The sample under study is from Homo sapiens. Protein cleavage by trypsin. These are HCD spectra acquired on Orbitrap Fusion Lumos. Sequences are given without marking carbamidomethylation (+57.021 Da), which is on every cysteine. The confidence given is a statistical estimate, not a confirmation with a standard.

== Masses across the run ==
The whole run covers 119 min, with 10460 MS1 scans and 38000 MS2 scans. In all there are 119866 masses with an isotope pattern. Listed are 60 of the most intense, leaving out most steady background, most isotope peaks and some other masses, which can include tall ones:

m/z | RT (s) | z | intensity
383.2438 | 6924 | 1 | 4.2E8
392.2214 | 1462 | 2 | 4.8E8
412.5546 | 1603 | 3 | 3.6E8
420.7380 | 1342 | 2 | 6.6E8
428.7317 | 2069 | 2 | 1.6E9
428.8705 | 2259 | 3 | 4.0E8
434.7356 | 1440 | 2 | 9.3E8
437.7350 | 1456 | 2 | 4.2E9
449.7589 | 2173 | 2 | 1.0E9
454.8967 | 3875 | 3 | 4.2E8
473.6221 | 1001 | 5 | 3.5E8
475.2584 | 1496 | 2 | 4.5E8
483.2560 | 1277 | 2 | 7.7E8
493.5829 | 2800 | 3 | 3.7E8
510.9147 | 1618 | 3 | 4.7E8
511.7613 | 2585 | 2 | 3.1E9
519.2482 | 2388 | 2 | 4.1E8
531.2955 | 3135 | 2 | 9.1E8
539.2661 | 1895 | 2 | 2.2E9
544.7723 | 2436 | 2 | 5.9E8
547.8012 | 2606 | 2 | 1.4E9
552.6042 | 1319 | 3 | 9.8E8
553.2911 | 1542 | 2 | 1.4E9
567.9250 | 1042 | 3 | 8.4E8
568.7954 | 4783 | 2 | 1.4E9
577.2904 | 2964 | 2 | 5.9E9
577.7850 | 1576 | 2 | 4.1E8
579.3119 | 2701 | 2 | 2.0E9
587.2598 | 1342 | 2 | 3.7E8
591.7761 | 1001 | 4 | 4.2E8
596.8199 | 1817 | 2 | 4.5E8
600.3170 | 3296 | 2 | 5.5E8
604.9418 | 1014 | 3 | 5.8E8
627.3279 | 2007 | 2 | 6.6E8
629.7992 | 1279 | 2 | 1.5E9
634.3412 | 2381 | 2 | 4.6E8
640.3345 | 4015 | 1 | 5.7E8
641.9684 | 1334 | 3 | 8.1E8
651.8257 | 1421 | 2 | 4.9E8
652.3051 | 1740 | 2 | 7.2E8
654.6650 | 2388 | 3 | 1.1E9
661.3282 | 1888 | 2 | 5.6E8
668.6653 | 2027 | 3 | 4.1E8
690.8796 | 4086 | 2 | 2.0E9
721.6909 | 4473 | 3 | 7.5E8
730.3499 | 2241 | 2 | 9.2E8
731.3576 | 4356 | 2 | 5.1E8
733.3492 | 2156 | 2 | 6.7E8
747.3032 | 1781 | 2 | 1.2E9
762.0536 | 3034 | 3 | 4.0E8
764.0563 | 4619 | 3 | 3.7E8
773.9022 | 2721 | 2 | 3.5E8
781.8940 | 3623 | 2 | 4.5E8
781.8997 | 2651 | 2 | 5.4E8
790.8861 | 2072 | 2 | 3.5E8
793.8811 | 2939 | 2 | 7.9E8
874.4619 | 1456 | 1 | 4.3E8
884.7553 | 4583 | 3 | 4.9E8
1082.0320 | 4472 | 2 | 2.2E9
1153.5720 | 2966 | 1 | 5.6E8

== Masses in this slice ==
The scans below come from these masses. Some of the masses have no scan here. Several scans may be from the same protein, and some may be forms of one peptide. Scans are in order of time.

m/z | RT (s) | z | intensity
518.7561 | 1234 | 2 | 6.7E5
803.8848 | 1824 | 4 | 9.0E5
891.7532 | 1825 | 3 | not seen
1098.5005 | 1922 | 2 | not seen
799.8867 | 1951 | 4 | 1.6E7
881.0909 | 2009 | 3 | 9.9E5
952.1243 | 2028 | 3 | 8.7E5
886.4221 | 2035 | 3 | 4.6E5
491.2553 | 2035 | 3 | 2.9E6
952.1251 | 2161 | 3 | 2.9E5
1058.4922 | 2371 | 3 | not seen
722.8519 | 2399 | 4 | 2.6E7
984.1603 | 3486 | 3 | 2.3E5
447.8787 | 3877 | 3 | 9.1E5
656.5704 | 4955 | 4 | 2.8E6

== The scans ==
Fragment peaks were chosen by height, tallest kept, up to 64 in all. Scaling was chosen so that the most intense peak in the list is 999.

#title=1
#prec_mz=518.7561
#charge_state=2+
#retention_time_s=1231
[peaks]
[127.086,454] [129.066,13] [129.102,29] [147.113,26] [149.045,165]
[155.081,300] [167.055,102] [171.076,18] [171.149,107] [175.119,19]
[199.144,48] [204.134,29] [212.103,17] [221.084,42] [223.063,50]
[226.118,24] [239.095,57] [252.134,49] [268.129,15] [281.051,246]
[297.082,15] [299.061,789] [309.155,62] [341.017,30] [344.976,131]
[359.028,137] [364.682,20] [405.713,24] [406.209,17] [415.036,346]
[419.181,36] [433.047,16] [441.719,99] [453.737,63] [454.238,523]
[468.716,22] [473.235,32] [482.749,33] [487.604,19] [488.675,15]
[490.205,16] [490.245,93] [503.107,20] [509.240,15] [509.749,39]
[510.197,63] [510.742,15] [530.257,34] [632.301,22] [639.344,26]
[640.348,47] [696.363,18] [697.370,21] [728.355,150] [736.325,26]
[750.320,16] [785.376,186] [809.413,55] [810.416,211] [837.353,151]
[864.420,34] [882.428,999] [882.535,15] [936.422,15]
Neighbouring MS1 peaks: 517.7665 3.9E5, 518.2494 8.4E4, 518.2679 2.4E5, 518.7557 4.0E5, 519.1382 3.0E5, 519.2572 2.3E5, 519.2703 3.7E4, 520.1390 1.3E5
Peak labels: y1 +K 147.113, y5 473.235, y6 +G 530.257, y8 +PT 728.355, y8^2 364.682, y9 +G 785.376, y10 +P 882.428, y10^2 441.719, y11^2 +P 490.245, b2 +GP 155.081, b3 +P 252.134, b4 +G 309.155, b5 +P 406.209, y1-H2O 129.102, y10-H2O 864.420, a2 127.086, p-H2O^2 509.749, internal GPG 212.103
Putative peptide: GPPGPTGPGGDK [0.99]

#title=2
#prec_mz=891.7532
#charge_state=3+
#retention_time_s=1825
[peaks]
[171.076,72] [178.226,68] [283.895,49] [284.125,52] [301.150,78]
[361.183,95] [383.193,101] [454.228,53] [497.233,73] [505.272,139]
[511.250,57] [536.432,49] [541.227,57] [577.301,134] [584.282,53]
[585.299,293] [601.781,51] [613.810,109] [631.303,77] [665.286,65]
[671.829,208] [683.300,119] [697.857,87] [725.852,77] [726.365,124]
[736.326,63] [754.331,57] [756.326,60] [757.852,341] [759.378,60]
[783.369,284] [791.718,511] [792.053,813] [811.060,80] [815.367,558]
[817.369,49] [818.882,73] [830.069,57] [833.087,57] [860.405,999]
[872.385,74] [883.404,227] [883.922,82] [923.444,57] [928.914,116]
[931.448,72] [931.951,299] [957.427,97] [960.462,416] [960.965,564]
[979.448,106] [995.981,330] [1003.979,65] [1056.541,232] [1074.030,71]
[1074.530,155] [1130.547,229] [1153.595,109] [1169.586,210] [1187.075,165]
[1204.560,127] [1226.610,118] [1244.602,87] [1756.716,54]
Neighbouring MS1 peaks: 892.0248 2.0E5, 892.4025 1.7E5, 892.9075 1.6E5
Peak labels: y3 +GER 361.183, y10 1056.541, y11 +P[Oxidation] 1169.586, y11^2 585.299, y12 +G 1226.610, y12^2 613.810, y14^2 +PA 697.857, y15^2 +G 726.365, y20^2 931.951, y21^2 +G 960.462, y22^2 +A 995.981, y24^2 +GV 1074.030, y25^2 +P[Oxidation] 1130.547, y26^2 +P[Oxidation] 1187.075, b8 683.300, b9 +A 754.331, y20-NH3^2 923.444, b8-H2O 665.286, b9-H2O 736.326, internal GP[Oxidation]P[Oxidation] 284.125, internal P[Oxidation]P[Oxidation]GV 383.193, internal P[Oxidation]P[Oxidation]GVA 454.228, internal P[Oxidation]P[Oxidation]GVAG 511.250, y21^2+i 960.965, y24^2+i 1074.530
Putative peptide: GEGGP[Oxidation]P[Oxidation]GVAGPP[Oxidation]GGSGPAGP[Oxidation]P[Oxidation]GP[Oxidation]QGVKGER [0.35]

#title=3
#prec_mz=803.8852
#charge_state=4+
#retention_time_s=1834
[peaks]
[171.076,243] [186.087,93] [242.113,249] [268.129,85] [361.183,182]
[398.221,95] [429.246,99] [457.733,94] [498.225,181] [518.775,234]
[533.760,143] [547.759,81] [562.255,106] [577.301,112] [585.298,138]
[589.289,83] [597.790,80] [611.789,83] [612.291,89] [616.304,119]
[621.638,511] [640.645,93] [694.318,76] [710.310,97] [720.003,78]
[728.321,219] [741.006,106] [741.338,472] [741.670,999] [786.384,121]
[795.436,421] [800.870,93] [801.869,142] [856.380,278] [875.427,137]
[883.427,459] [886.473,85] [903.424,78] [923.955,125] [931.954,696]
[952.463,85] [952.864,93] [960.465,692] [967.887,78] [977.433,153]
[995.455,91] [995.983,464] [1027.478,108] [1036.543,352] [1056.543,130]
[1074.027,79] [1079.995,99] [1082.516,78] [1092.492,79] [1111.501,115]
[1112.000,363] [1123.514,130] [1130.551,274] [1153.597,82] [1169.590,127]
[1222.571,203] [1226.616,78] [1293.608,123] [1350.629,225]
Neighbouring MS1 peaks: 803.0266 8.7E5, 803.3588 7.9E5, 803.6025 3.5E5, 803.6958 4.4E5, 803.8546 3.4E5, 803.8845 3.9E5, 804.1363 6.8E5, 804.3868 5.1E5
Peak labels: y3 +GER 361.183, y8 886.473, y10 +P[Oxidation]G 1056.543, y11 +P[Oxidation] 1169.590, y11^2 585.298, y12 +G 1226.616, y19^2 883.427, y19^3 589.289, y20^2 +P 931.954, y20^3 621.638, y21^2 +G 960.465, y21^3 640.645, y22^2 +A 995.983, y24^2 +GV 1074.027, y25^2 +P[Oxidation] 1130.551, y26^3 +P 786.384, b3 +GAP[Oxidation] 242.113, b10 856.380, b13^2 +PP[Oxidation]G 562.255, b14 +V 1222.571, b14^2 611.789, b15 +A 1293.608, b16 +G 1350.629, b19-NH3^2 800.870, internal P[Oxidation]G 171.076, internal QG 186.087, internal GPP[Oxidation] 268.129, b14^2+i 612.291
Putative peptide: GAP[Oxidation]GEKGEGGPP[Oxidation]GVAGPP[Oxidation]GGSGPAGP[Oxidation]P[Oxidation]GP[Oxidation]QGVKGER [0.30]

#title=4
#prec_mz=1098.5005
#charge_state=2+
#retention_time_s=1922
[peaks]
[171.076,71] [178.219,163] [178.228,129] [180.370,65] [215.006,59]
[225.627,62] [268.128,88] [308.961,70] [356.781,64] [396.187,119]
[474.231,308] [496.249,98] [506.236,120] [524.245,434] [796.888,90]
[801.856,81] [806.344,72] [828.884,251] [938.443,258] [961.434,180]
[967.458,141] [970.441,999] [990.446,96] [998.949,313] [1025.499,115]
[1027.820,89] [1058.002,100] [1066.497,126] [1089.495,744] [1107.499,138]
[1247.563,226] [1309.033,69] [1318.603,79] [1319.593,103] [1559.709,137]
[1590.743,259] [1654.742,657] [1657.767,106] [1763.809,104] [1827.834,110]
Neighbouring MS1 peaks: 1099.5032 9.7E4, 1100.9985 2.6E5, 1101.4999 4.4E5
Peak labels: y4 474.231, y7 +QGM[Oxidation] 806.344, y10 +P[Oxidation]GL 1089.495, y12 +GT 1247.563, y13 +A 1318.603, y16 +P[Oxidation]GA 1559.709, y20^2 970.441, y21^2 +G 998.949, b7 524.245, b14 1107.499, y10-CH4SO 1025.499, y17-H2O 1654.742, y20-CH4SO^2 938.443, y20-H2O^2 961.434, y21-NH3^2 990.446, b7-H2O 506.236, a7 496.249, p-CH4SO^2 1066.497, internal P[Oxidation]G 171.076, internal GPP[Oxidation] 268.128
Putative peptide: GAAGPP[Oxidation]GP[Oxidation]P[Oxidation]GAAGTP[Oxidation]GLQGM[Oxidation]P[Oxidation]GER [0.30] or GAAGP[Oxidation]P[Oxidation]GPP[Oxidation]GAAGTP[Oxidation]GLQGM[Oxidation]P[Oxidation]GER [0.10]
Too few site-determining ions to place the modification firmly.

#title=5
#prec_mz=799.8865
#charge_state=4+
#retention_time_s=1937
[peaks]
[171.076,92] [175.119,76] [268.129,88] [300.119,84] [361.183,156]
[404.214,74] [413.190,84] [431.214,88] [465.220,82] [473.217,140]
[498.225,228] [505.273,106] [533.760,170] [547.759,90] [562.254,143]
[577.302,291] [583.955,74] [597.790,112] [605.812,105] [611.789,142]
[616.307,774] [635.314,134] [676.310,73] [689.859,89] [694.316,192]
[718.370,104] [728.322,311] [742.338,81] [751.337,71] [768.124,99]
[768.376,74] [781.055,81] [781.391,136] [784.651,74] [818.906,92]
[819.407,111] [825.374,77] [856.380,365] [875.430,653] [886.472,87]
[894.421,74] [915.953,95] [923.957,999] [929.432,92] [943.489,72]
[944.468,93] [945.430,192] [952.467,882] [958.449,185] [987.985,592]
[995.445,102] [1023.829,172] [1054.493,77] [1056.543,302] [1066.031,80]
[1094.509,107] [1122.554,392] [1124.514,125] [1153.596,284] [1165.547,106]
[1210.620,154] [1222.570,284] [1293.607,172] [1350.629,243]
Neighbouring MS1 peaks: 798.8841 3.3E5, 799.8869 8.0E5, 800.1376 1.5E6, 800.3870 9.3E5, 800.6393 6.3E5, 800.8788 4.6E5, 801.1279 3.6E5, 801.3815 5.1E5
Peak labels: y1 +R 175.119, y3 +GE 361.183, y8 886.472, y9 +G 943.489, y10 +P[Oxidation] 1056.543, y11 +P 1153.596, y11^2 577.302, y12 +G 1210.620, y12^2 605.812, y12^3 404.214, y14^2 +PA 689.859, y15^2 +G 718.370, y18^2 +GGS 818.906, y19^2 +P[Oxidation] 875.430, y19^3 583.955, y20^2 +P 923.957, y20^3 616.307, y21^2 +G 952.467, y21^3 635.314, y22^2 +A 987.985, y24^2 +GV 1066.031, y25^2 +P[Oxidation] 1122.554, y26^3 +P 781.055, b8 742.338, b10 +GG 856.380, b13^2 +PP[Oxidation]G 562.254, b14 +V 1222.570, b14^2 611.789, b15 +A 1293.607, b16 +G 1350.629, b23^2 958.449, y17-H2O^2 781.391, internal P[Oxidation]G 171.076, internal GPP[Oxidation] 268.129, internal P[Oxidation]GE 300.119, y18^2+i 819.407
Putative peptide: GAP[Oxidation]GEKGEGGPP[Oxidation]GVAGPP[Oxidation]GGSGPAGPP[Oxidation]GP[Oxidation]QGVKGER [0.65]

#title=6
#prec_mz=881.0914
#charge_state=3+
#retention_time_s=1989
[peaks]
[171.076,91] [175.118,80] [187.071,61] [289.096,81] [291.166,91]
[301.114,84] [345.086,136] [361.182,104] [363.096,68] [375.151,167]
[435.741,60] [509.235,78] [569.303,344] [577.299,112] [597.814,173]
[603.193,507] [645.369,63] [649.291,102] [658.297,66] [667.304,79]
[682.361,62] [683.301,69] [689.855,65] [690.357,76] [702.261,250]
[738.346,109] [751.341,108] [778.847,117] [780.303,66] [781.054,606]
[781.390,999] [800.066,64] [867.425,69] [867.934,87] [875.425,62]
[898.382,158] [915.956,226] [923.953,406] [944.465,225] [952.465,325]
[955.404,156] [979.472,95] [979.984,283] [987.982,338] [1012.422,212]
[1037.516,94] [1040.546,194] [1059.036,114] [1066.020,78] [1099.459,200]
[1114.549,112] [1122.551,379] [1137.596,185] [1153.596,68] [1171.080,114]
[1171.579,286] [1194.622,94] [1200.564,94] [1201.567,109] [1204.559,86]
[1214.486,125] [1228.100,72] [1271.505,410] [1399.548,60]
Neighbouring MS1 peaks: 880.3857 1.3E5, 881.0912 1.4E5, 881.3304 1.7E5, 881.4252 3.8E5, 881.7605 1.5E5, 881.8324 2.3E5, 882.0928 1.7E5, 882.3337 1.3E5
Peak labels: y1 +R 175.118, y3 +GE 361.182, y6 +GVK 645.369, y8^2 +PQ 435.741, y10 +P[Oxidation]G 1040.546, y11 +P 1137.596, y11^2 569.303, y12 +G 1194.622, y12^2 597.814, y14^2 +P[Oxidation]A 689.855, y19^2 875.425, y20^2 +P 923.953, y21^2 +G 952.465, y22^2 +A 987.982, y23^2 +V 1037.516, y24^2 +G 1066.020, y25^2 +P[Oxidation] 1122.551, y26^2 +P 1171.080, y27^3 +G 800.066, y28^2 +G 1228.100, b2 +GE 187.071, b4 +GG 301.114, b8 667.304, b9 +A 738.346, y17-H2O^2 781.390, y22-NH3^2 979.472, b8-H2O 649.291, internal P[Oxidation]G 171.076, internal P[Oxidation]AGPP[Oxidation]G 509.235, y14^2+i 690.357, y26^2+i 1171.579
Putative peptide: GEGGPP[Oxidation]GVAGPP[Oxidation]GGSGP[Oxidation]AGPP[Oxidation]GPQGVKGER [0.65]

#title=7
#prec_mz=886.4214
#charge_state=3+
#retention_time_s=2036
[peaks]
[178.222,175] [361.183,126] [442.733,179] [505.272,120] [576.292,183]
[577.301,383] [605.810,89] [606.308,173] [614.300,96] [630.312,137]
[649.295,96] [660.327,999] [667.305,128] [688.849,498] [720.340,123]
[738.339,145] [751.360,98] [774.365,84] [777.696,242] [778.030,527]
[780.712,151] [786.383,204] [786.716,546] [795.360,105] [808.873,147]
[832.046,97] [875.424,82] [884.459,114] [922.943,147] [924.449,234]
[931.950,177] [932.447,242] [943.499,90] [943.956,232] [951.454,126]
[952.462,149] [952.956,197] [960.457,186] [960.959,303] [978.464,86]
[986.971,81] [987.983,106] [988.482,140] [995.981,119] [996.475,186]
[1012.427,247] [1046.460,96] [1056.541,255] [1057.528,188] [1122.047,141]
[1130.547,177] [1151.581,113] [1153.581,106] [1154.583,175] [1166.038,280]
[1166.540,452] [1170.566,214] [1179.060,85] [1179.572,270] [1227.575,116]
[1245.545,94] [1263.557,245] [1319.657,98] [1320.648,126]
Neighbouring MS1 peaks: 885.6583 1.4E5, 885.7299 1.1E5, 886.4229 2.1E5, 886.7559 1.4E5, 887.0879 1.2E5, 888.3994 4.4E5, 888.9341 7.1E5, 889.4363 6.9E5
Peak labels: y3 +GER 361.183, y9 943.499, y10 +P[Oxidation] 1056.541, y11 +P 1153.581, y11^2 577.301, y12^2 +G 605.810, y19^2 875.424, y20^2 +P[Oxidation] 931.950, y21^2 +G 960.457, y22^2 +A 995.981, y25^2 +P[Oxidation]GV 1130.547, y26^2 +P 1179.060, b8 667.305, b9 +A 738.339, b10 +G 795.360, y20-H2O^2 922.943, y21-H2O^2 951.454, y22-H2O^2 986.971, y25-NH3^2 1122.047, y26-NH3^2 1170.566, y28-NH3^2 1227.575, b8-H2O 649.295, y20^2+i 932.447, y21^2+i 960.959, y22^2+i 996.475
Putative peptide: GEGGPP[Oxidation]GVAGP[Oxidation]P[Oxidation]GGSGPAGPP[Oxidation]GP[Oxidation]QGVKGER [0.25] or GEGGPP[Oxidation]GVAGP[Oxidation]PGGSGP[Oxidation]AGPP[Oxidation]GP[Oxidation]QGVKGER [0.10] or GEGGPP[Oxidation]GVAGPP[Oxidation]GGSGP[Oxidation]AGPP[Oxidation]GP[Oxidation]QGVKGER [0.05]
Too few site-determining ions to place the modification firmly.

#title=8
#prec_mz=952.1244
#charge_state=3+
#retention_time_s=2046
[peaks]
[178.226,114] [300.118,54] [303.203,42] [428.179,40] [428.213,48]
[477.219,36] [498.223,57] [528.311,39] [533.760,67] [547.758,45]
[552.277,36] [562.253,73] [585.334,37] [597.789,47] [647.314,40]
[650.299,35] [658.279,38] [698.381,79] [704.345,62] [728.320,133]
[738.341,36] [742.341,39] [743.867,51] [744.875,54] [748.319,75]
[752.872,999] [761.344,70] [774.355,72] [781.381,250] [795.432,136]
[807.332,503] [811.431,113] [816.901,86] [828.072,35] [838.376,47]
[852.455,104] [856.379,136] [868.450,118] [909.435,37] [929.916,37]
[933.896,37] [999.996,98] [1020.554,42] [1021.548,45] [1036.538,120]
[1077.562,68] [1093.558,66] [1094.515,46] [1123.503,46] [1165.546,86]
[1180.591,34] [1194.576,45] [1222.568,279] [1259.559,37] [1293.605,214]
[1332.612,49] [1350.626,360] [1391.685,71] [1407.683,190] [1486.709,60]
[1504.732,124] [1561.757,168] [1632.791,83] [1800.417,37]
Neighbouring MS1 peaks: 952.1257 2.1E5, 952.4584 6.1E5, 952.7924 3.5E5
Peak labels: y3 +GVK 303.203, y5 +PQ 528.311, y6 +G 585.334, y7 +P[Oxidation] 698.381, y8 +P 795.432, y9 +G 852.455, y11 +P[Oxidation]A 1036.538, y12 +G 1093.558, y13 +S 1180.591, y16 +P[Oxidation]GG 1407.683, y16^2 704.345, y17 +P 1504.732, y17^2 752.872, y18 +G 1561.757, y18^2 781.381, y19 +A 1632.791, y19^2 816.901, y23^2 999.996, y31^3 909.435, b5 428.179, b8 +KGE 742.341, b10 +GG 856.379, b11^2 +P 477.219, b13 +P[Oxidation]G 1123.503, b13^2 562.253, b14 +V 1222.568, b15 +A 1293.605, b16 +G 1350.626, y17-H2O^2 743.867, b16-H2O 1332.612, a14 1194.576, internal P[Oxidation]GE 300.118, internal P[Oxidation]GEK 428.213, internal P[Oxidation]GPQGV 552.277
Putative peptide: GAP[Oxidation]GEKGEGGPP[Oxidation]GVAGPP[Oxidation]GGSGP[Oxidation]AGPP[Oxidation]GPQGVK [0.50] or GAP[Oxidation]GEKGEGGPP[Oxidation]GVAGPP[Oxidation]GGSGPAGP[Oxidation]P[Oxidation]GPQGVK [0.20]
Too few site-determining ions to place the modification firmly.

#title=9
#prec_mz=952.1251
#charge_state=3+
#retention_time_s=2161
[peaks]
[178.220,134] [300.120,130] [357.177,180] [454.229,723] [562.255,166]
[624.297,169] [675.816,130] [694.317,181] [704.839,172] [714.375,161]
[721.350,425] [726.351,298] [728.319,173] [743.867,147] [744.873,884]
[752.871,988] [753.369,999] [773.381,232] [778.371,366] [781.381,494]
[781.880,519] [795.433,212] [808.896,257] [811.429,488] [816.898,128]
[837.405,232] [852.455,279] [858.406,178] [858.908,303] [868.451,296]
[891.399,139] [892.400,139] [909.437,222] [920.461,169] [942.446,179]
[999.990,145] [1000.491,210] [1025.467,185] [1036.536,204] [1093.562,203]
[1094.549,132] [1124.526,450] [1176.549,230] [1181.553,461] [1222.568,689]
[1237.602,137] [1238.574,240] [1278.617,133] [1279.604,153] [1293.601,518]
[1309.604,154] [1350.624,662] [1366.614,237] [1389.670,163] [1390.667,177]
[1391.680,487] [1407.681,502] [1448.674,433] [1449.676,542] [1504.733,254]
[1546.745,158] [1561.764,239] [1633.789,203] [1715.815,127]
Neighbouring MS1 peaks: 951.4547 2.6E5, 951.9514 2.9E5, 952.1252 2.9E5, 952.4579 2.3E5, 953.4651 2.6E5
Peak labels: y7 714.375, y8 +P 811.429, y9 +G 868.451, y11 +PA 1036.536, y12 +G 1093.562, y14 +GS 1237.602, y16 +P[Oxidation]G 1407.681, y17 +P 1504.733, y17^2 752.871, y18 +G 1561.764, y18^2 781.381, y19^2 +A 816.898, y23^2 999.990, y29^2 1278.617, y31^3 +P[Oxidation]G 909.437, b13^2 562.255, b14 +V 1222.568, b15 +A 1293.601, b16 +G 1350.624, b16^2 675.816, y16-H2O 1389.670, y16-NH3 1390.667, y17-H2O^2 743.867, internal P[Oxidation]GE 300.120, y17^2+i 753.369, y18^2+i 781.880, y23^2+i 1000.491
Putative peptide: GAP[Oxidation]GEKGEGGPP[Oxidation]GVAGPP[Oxidation]GGSGPAGPP[Oxidation]GP[Oxidation]QGVK [0.30]

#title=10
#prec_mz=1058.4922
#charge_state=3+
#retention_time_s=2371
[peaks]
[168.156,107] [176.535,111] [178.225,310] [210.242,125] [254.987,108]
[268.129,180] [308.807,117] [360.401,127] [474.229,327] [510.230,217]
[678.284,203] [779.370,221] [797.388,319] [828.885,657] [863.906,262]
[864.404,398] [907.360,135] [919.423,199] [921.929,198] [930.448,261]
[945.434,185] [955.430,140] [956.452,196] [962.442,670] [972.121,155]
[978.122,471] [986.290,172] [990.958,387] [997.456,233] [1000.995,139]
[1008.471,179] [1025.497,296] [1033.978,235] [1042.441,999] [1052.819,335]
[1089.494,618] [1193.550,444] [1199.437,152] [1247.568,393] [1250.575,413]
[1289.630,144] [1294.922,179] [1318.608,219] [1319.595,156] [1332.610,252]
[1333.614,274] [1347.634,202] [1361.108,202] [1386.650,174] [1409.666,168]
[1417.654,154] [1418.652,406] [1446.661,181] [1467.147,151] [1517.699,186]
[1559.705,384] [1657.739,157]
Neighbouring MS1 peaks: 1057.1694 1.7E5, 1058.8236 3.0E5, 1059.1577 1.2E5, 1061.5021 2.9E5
Peak labels: y4 474.229, y6 +GM[Oxidation] 678.284, y8 +LQ 919.423, y10 +P[Oxidation]G 1089.494, y12 +GT 1247.568, y13 +A 1318.608, y15 +GA 1446.661, y16 +P[Oxidation] 1559.705, y17^2 +P 828.885, y20^2 +PP[Oxidation]G 962.442, y21^2 +G 990.958, y29^2 1332.610, y30^2 +G 1361.108, y31^2 +P[Oxidation] 1417.654, b7 510.230, b15 1193.550, b16 +G 1250.575, b17 +P 1347.634, b19 +P[Oxidation]G 1517.699, b21^2 +PP[Oxidation] 864.404, y10-CH4SO 1025.497, y20-CH4SO^2 930.448, b24-NH3^2 955.430, b26-H2O^2 1033.978, p-NH3^3 1052.819, internal GPP[Oxidation] 268.129
Putative peptide: GGAGPP[Oxidation]GP[Oxidation]EGGKGAAGPP[Oxidation]GPP[Oxidation]GAAGTP[Oxidation]GLQGM[Oxidation]P[Oxidation]GER [0.35]

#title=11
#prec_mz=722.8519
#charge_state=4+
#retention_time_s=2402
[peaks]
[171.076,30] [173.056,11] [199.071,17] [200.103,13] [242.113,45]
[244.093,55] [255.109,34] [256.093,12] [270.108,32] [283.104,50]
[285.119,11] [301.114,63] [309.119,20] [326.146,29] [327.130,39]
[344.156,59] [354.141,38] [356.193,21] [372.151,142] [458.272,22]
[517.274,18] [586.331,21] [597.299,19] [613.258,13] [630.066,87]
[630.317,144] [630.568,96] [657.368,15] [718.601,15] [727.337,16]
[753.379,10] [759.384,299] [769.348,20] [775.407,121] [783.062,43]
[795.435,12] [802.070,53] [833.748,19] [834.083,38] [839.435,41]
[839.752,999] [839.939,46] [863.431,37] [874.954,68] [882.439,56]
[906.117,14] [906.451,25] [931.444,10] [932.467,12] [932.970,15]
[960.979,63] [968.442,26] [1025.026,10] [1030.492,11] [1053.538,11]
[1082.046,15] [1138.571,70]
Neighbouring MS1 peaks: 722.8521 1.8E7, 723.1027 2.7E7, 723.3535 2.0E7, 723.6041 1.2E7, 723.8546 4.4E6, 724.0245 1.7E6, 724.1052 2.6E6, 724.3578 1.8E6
Peak labels: y4 458.272, y6 +GA 586.331, y7 +A 657.368, y16^2 775.407, y16^3 517.274, y18^2 +GA 839.435, y19^2 +A 874.954, y20^2 +D 932.467, y21^2 +G 960.979, y22^2 +K 1025.026, y23^2 +G 1053.538, y24^2 +G 1082.046, y25^2 +P[Oxidation] 1138.571, y25^3 759.384, y26^3 +A 783.062, y27^3 +G 802.070, y28^3 +P[Oxidation] 839.752, y29^3 +A 863.431, y30^3 +G 882.439, y31^3 +A 906.117, b2 +GD 173.056, b3 +A 244.093, b4 +G 301.114, b5 +A 372.151, b8 +P[Oxidation]GA 613.258, b12 968.442, b4-H2O 283.104, b5-H2O 354.141, a5 344.156, p-NH3^4 718.601, internal P[Oxidation]G 171.076, internal AGA 200.103, internal GAP[Oxidation] 242.113, internal P[Oxidation]GGK 356.193, y18^2+i 839.939, y31^3+i 906.451, y20^2+i 932.970
Putative peptide: GDAGAP[Oxidation]GAP[Oxidation]GGKGDAGAP[Oxidation]GERGPP[Oxidation]GLAGAP[Oxidation]GLR [0.65]

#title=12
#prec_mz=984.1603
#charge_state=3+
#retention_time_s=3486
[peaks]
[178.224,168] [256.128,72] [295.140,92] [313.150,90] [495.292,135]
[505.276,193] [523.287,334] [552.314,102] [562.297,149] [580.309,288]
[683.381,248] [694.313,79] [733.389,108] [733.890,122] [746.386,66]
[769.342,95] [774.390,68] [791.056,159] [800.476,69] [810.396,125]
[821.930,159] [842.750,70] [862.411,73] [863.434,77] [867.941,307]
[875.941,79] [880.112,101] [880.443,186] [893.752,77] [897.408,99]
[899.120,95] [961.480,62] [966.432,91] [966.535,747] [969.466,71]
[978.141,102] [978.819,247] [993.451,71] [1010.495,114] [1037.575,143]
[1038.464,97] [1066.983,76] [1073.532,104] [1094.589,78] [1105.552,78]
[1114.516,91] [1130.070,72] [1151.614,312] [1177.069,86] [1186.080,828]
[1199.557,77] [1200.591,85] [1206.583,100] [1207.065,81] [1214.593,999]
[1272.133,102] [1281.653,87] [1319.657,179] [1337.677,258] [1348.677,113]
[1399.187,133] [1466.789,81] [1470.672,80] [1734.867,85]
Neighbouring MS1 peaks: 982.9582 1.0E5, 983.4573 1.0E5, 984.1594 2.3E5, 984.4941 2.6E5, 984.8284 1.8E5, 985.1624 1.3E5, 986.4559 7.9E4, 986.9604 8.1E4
Peak labels: y7 683.381, y10 +P[Oxidation]GL 966.535, y11 +A 1037.575, y12 +G 1094.589, y13 +G 1151.614, y15 +GE 1337.677, y16^2 +K 733.389, y19^2 +P[Oxidation]GD 875.941, y26^2 1186.080, y27^2 +G 1214.593, y29^2 +PI 1319.657, y30^3 +G 899.120, b3 +GPT 256.128, b4 +G 313.150, b6 +PI 523.287, b7 +G 580.309, b14 1200.591, y26-H2O^2 1177.069, b4-H2O 295.140, b6-H2O 505.276, b7-H2O 562.297, a6 495.292, a7 552.314, y16^2+i 733.890
Putative peptide: GPTGPIGPP[Oxidation]GPAGQP[Oxidation]GDKGEGGAP[Oxidation]GLP[Oxidation]GIAGPR [0.15] or GPTGPIGP[Oxidation]P[Oxidation]GPAGQPGDKGEGGAP[Oxidation]GLP[Oxidation]GIAGPR [0.10] or GPTGPIGPP[Oxidation]GP[Oxidation]AGQPGDKGEGGAP[Oxidation]GLP[Oxidation]GIAGPR [0.05]
Too few site-determining ions to place the modification firmly.

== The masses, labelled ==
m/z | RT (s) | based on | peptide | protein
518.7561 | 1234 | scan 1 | GPPGPTGPGGDK | COL3A1
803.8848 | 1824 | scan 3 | GAP[Oxidation]GEKGEGGPP[Oxidation]GVAGPP[Oxidation]GGSGPAGP[Oxidation]P[Oxidation]GP[Oxidation]QGVKGER (only a guess) | COL3A1, if the peptide is right
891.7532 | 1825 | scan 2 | GEGGP[Oxidation]P[Oxidation]GVAGPP[Oxidation]GGSGPAGP[Oxidation]P[Oxidation]GP[Oxidation]QGVKGER (only a guess) | COL3A1, if the peptide is right
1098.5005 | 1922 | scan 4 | GAAGPP[Oxidation]GP[Oxidation]P[Oxidation]GAAGTP[Oxidation]GLQGM[Oxidation]P[Oxidation]GER (only a guess) | COL3A1, if the peptide is right
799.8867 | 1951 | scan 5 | GAP[Oxidation]GEKGEGGPP[Oxidation]GVAGPP[Oxidation]GGSGPAGPP[Oxidation]GP[Oxidation]QGVKGER (uncertain) | COL3A1, if the peptide is right
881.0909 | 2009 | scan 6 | GEGGPP[Oxidation]GVAGPP[Oxidation]GGSGP[Oxidation]AGPP[Oxidation]GPQGVKGER (uncertain) | COL3A1, if the peptide is right
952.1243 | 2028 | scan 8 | GAP[Oxidation]GEKGEGGPP[Oxidation]GVAGPP[Oxidation]GGSGP[Oxidation]AGPP[Oxidation]GPQGVK (only a guess) | COL3A1, if the peptide is right
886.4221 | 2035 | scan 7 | GEGGPP[Oxidation]GVAGP[Oxidation]P[Oxidation]GGSGPAGPP[Oxidation]GP[Oxidation]QGVKGER (only a guess) | COL3A1, if the peptide is right
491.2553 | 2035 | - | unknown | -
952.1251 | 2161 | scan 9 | GAP[Oxidation]GEKGEGGPP[Oxidation]GVAGPP[Oxidation]GGSGPAGPP[Oxidation]GP[Oxidation]QGVK (only a guess) | COL3A1, if the peptide is right
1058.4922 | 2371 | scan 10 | GGAGPP[Oxidation]GP[Oxidation]EGGKGAAGPP[Oxidation]GPP[Oxidation]GAAGTP[Oxidation]GLQGM[Oxidation]P[Oxidation]GER (only a guess) | COL3A1, if the peptide is right
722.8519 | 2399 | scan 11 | GDAGAP[Oxidation]GAP[Oxidation]GGKGDAGAP[Oxidation]GERGPP[Oxidation]GLAGAP[Oxidation]GLR (uncertain) | COL3A1, if the peptide is right
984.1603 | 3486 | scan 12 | GPTGPIGPP[Oxidation]GPAGQP[Oxidation]GDKGEGGAP[Oxidation]GLP[Oxidation]GIAGPR (only a guess) | COL3A1, if the peptide is right
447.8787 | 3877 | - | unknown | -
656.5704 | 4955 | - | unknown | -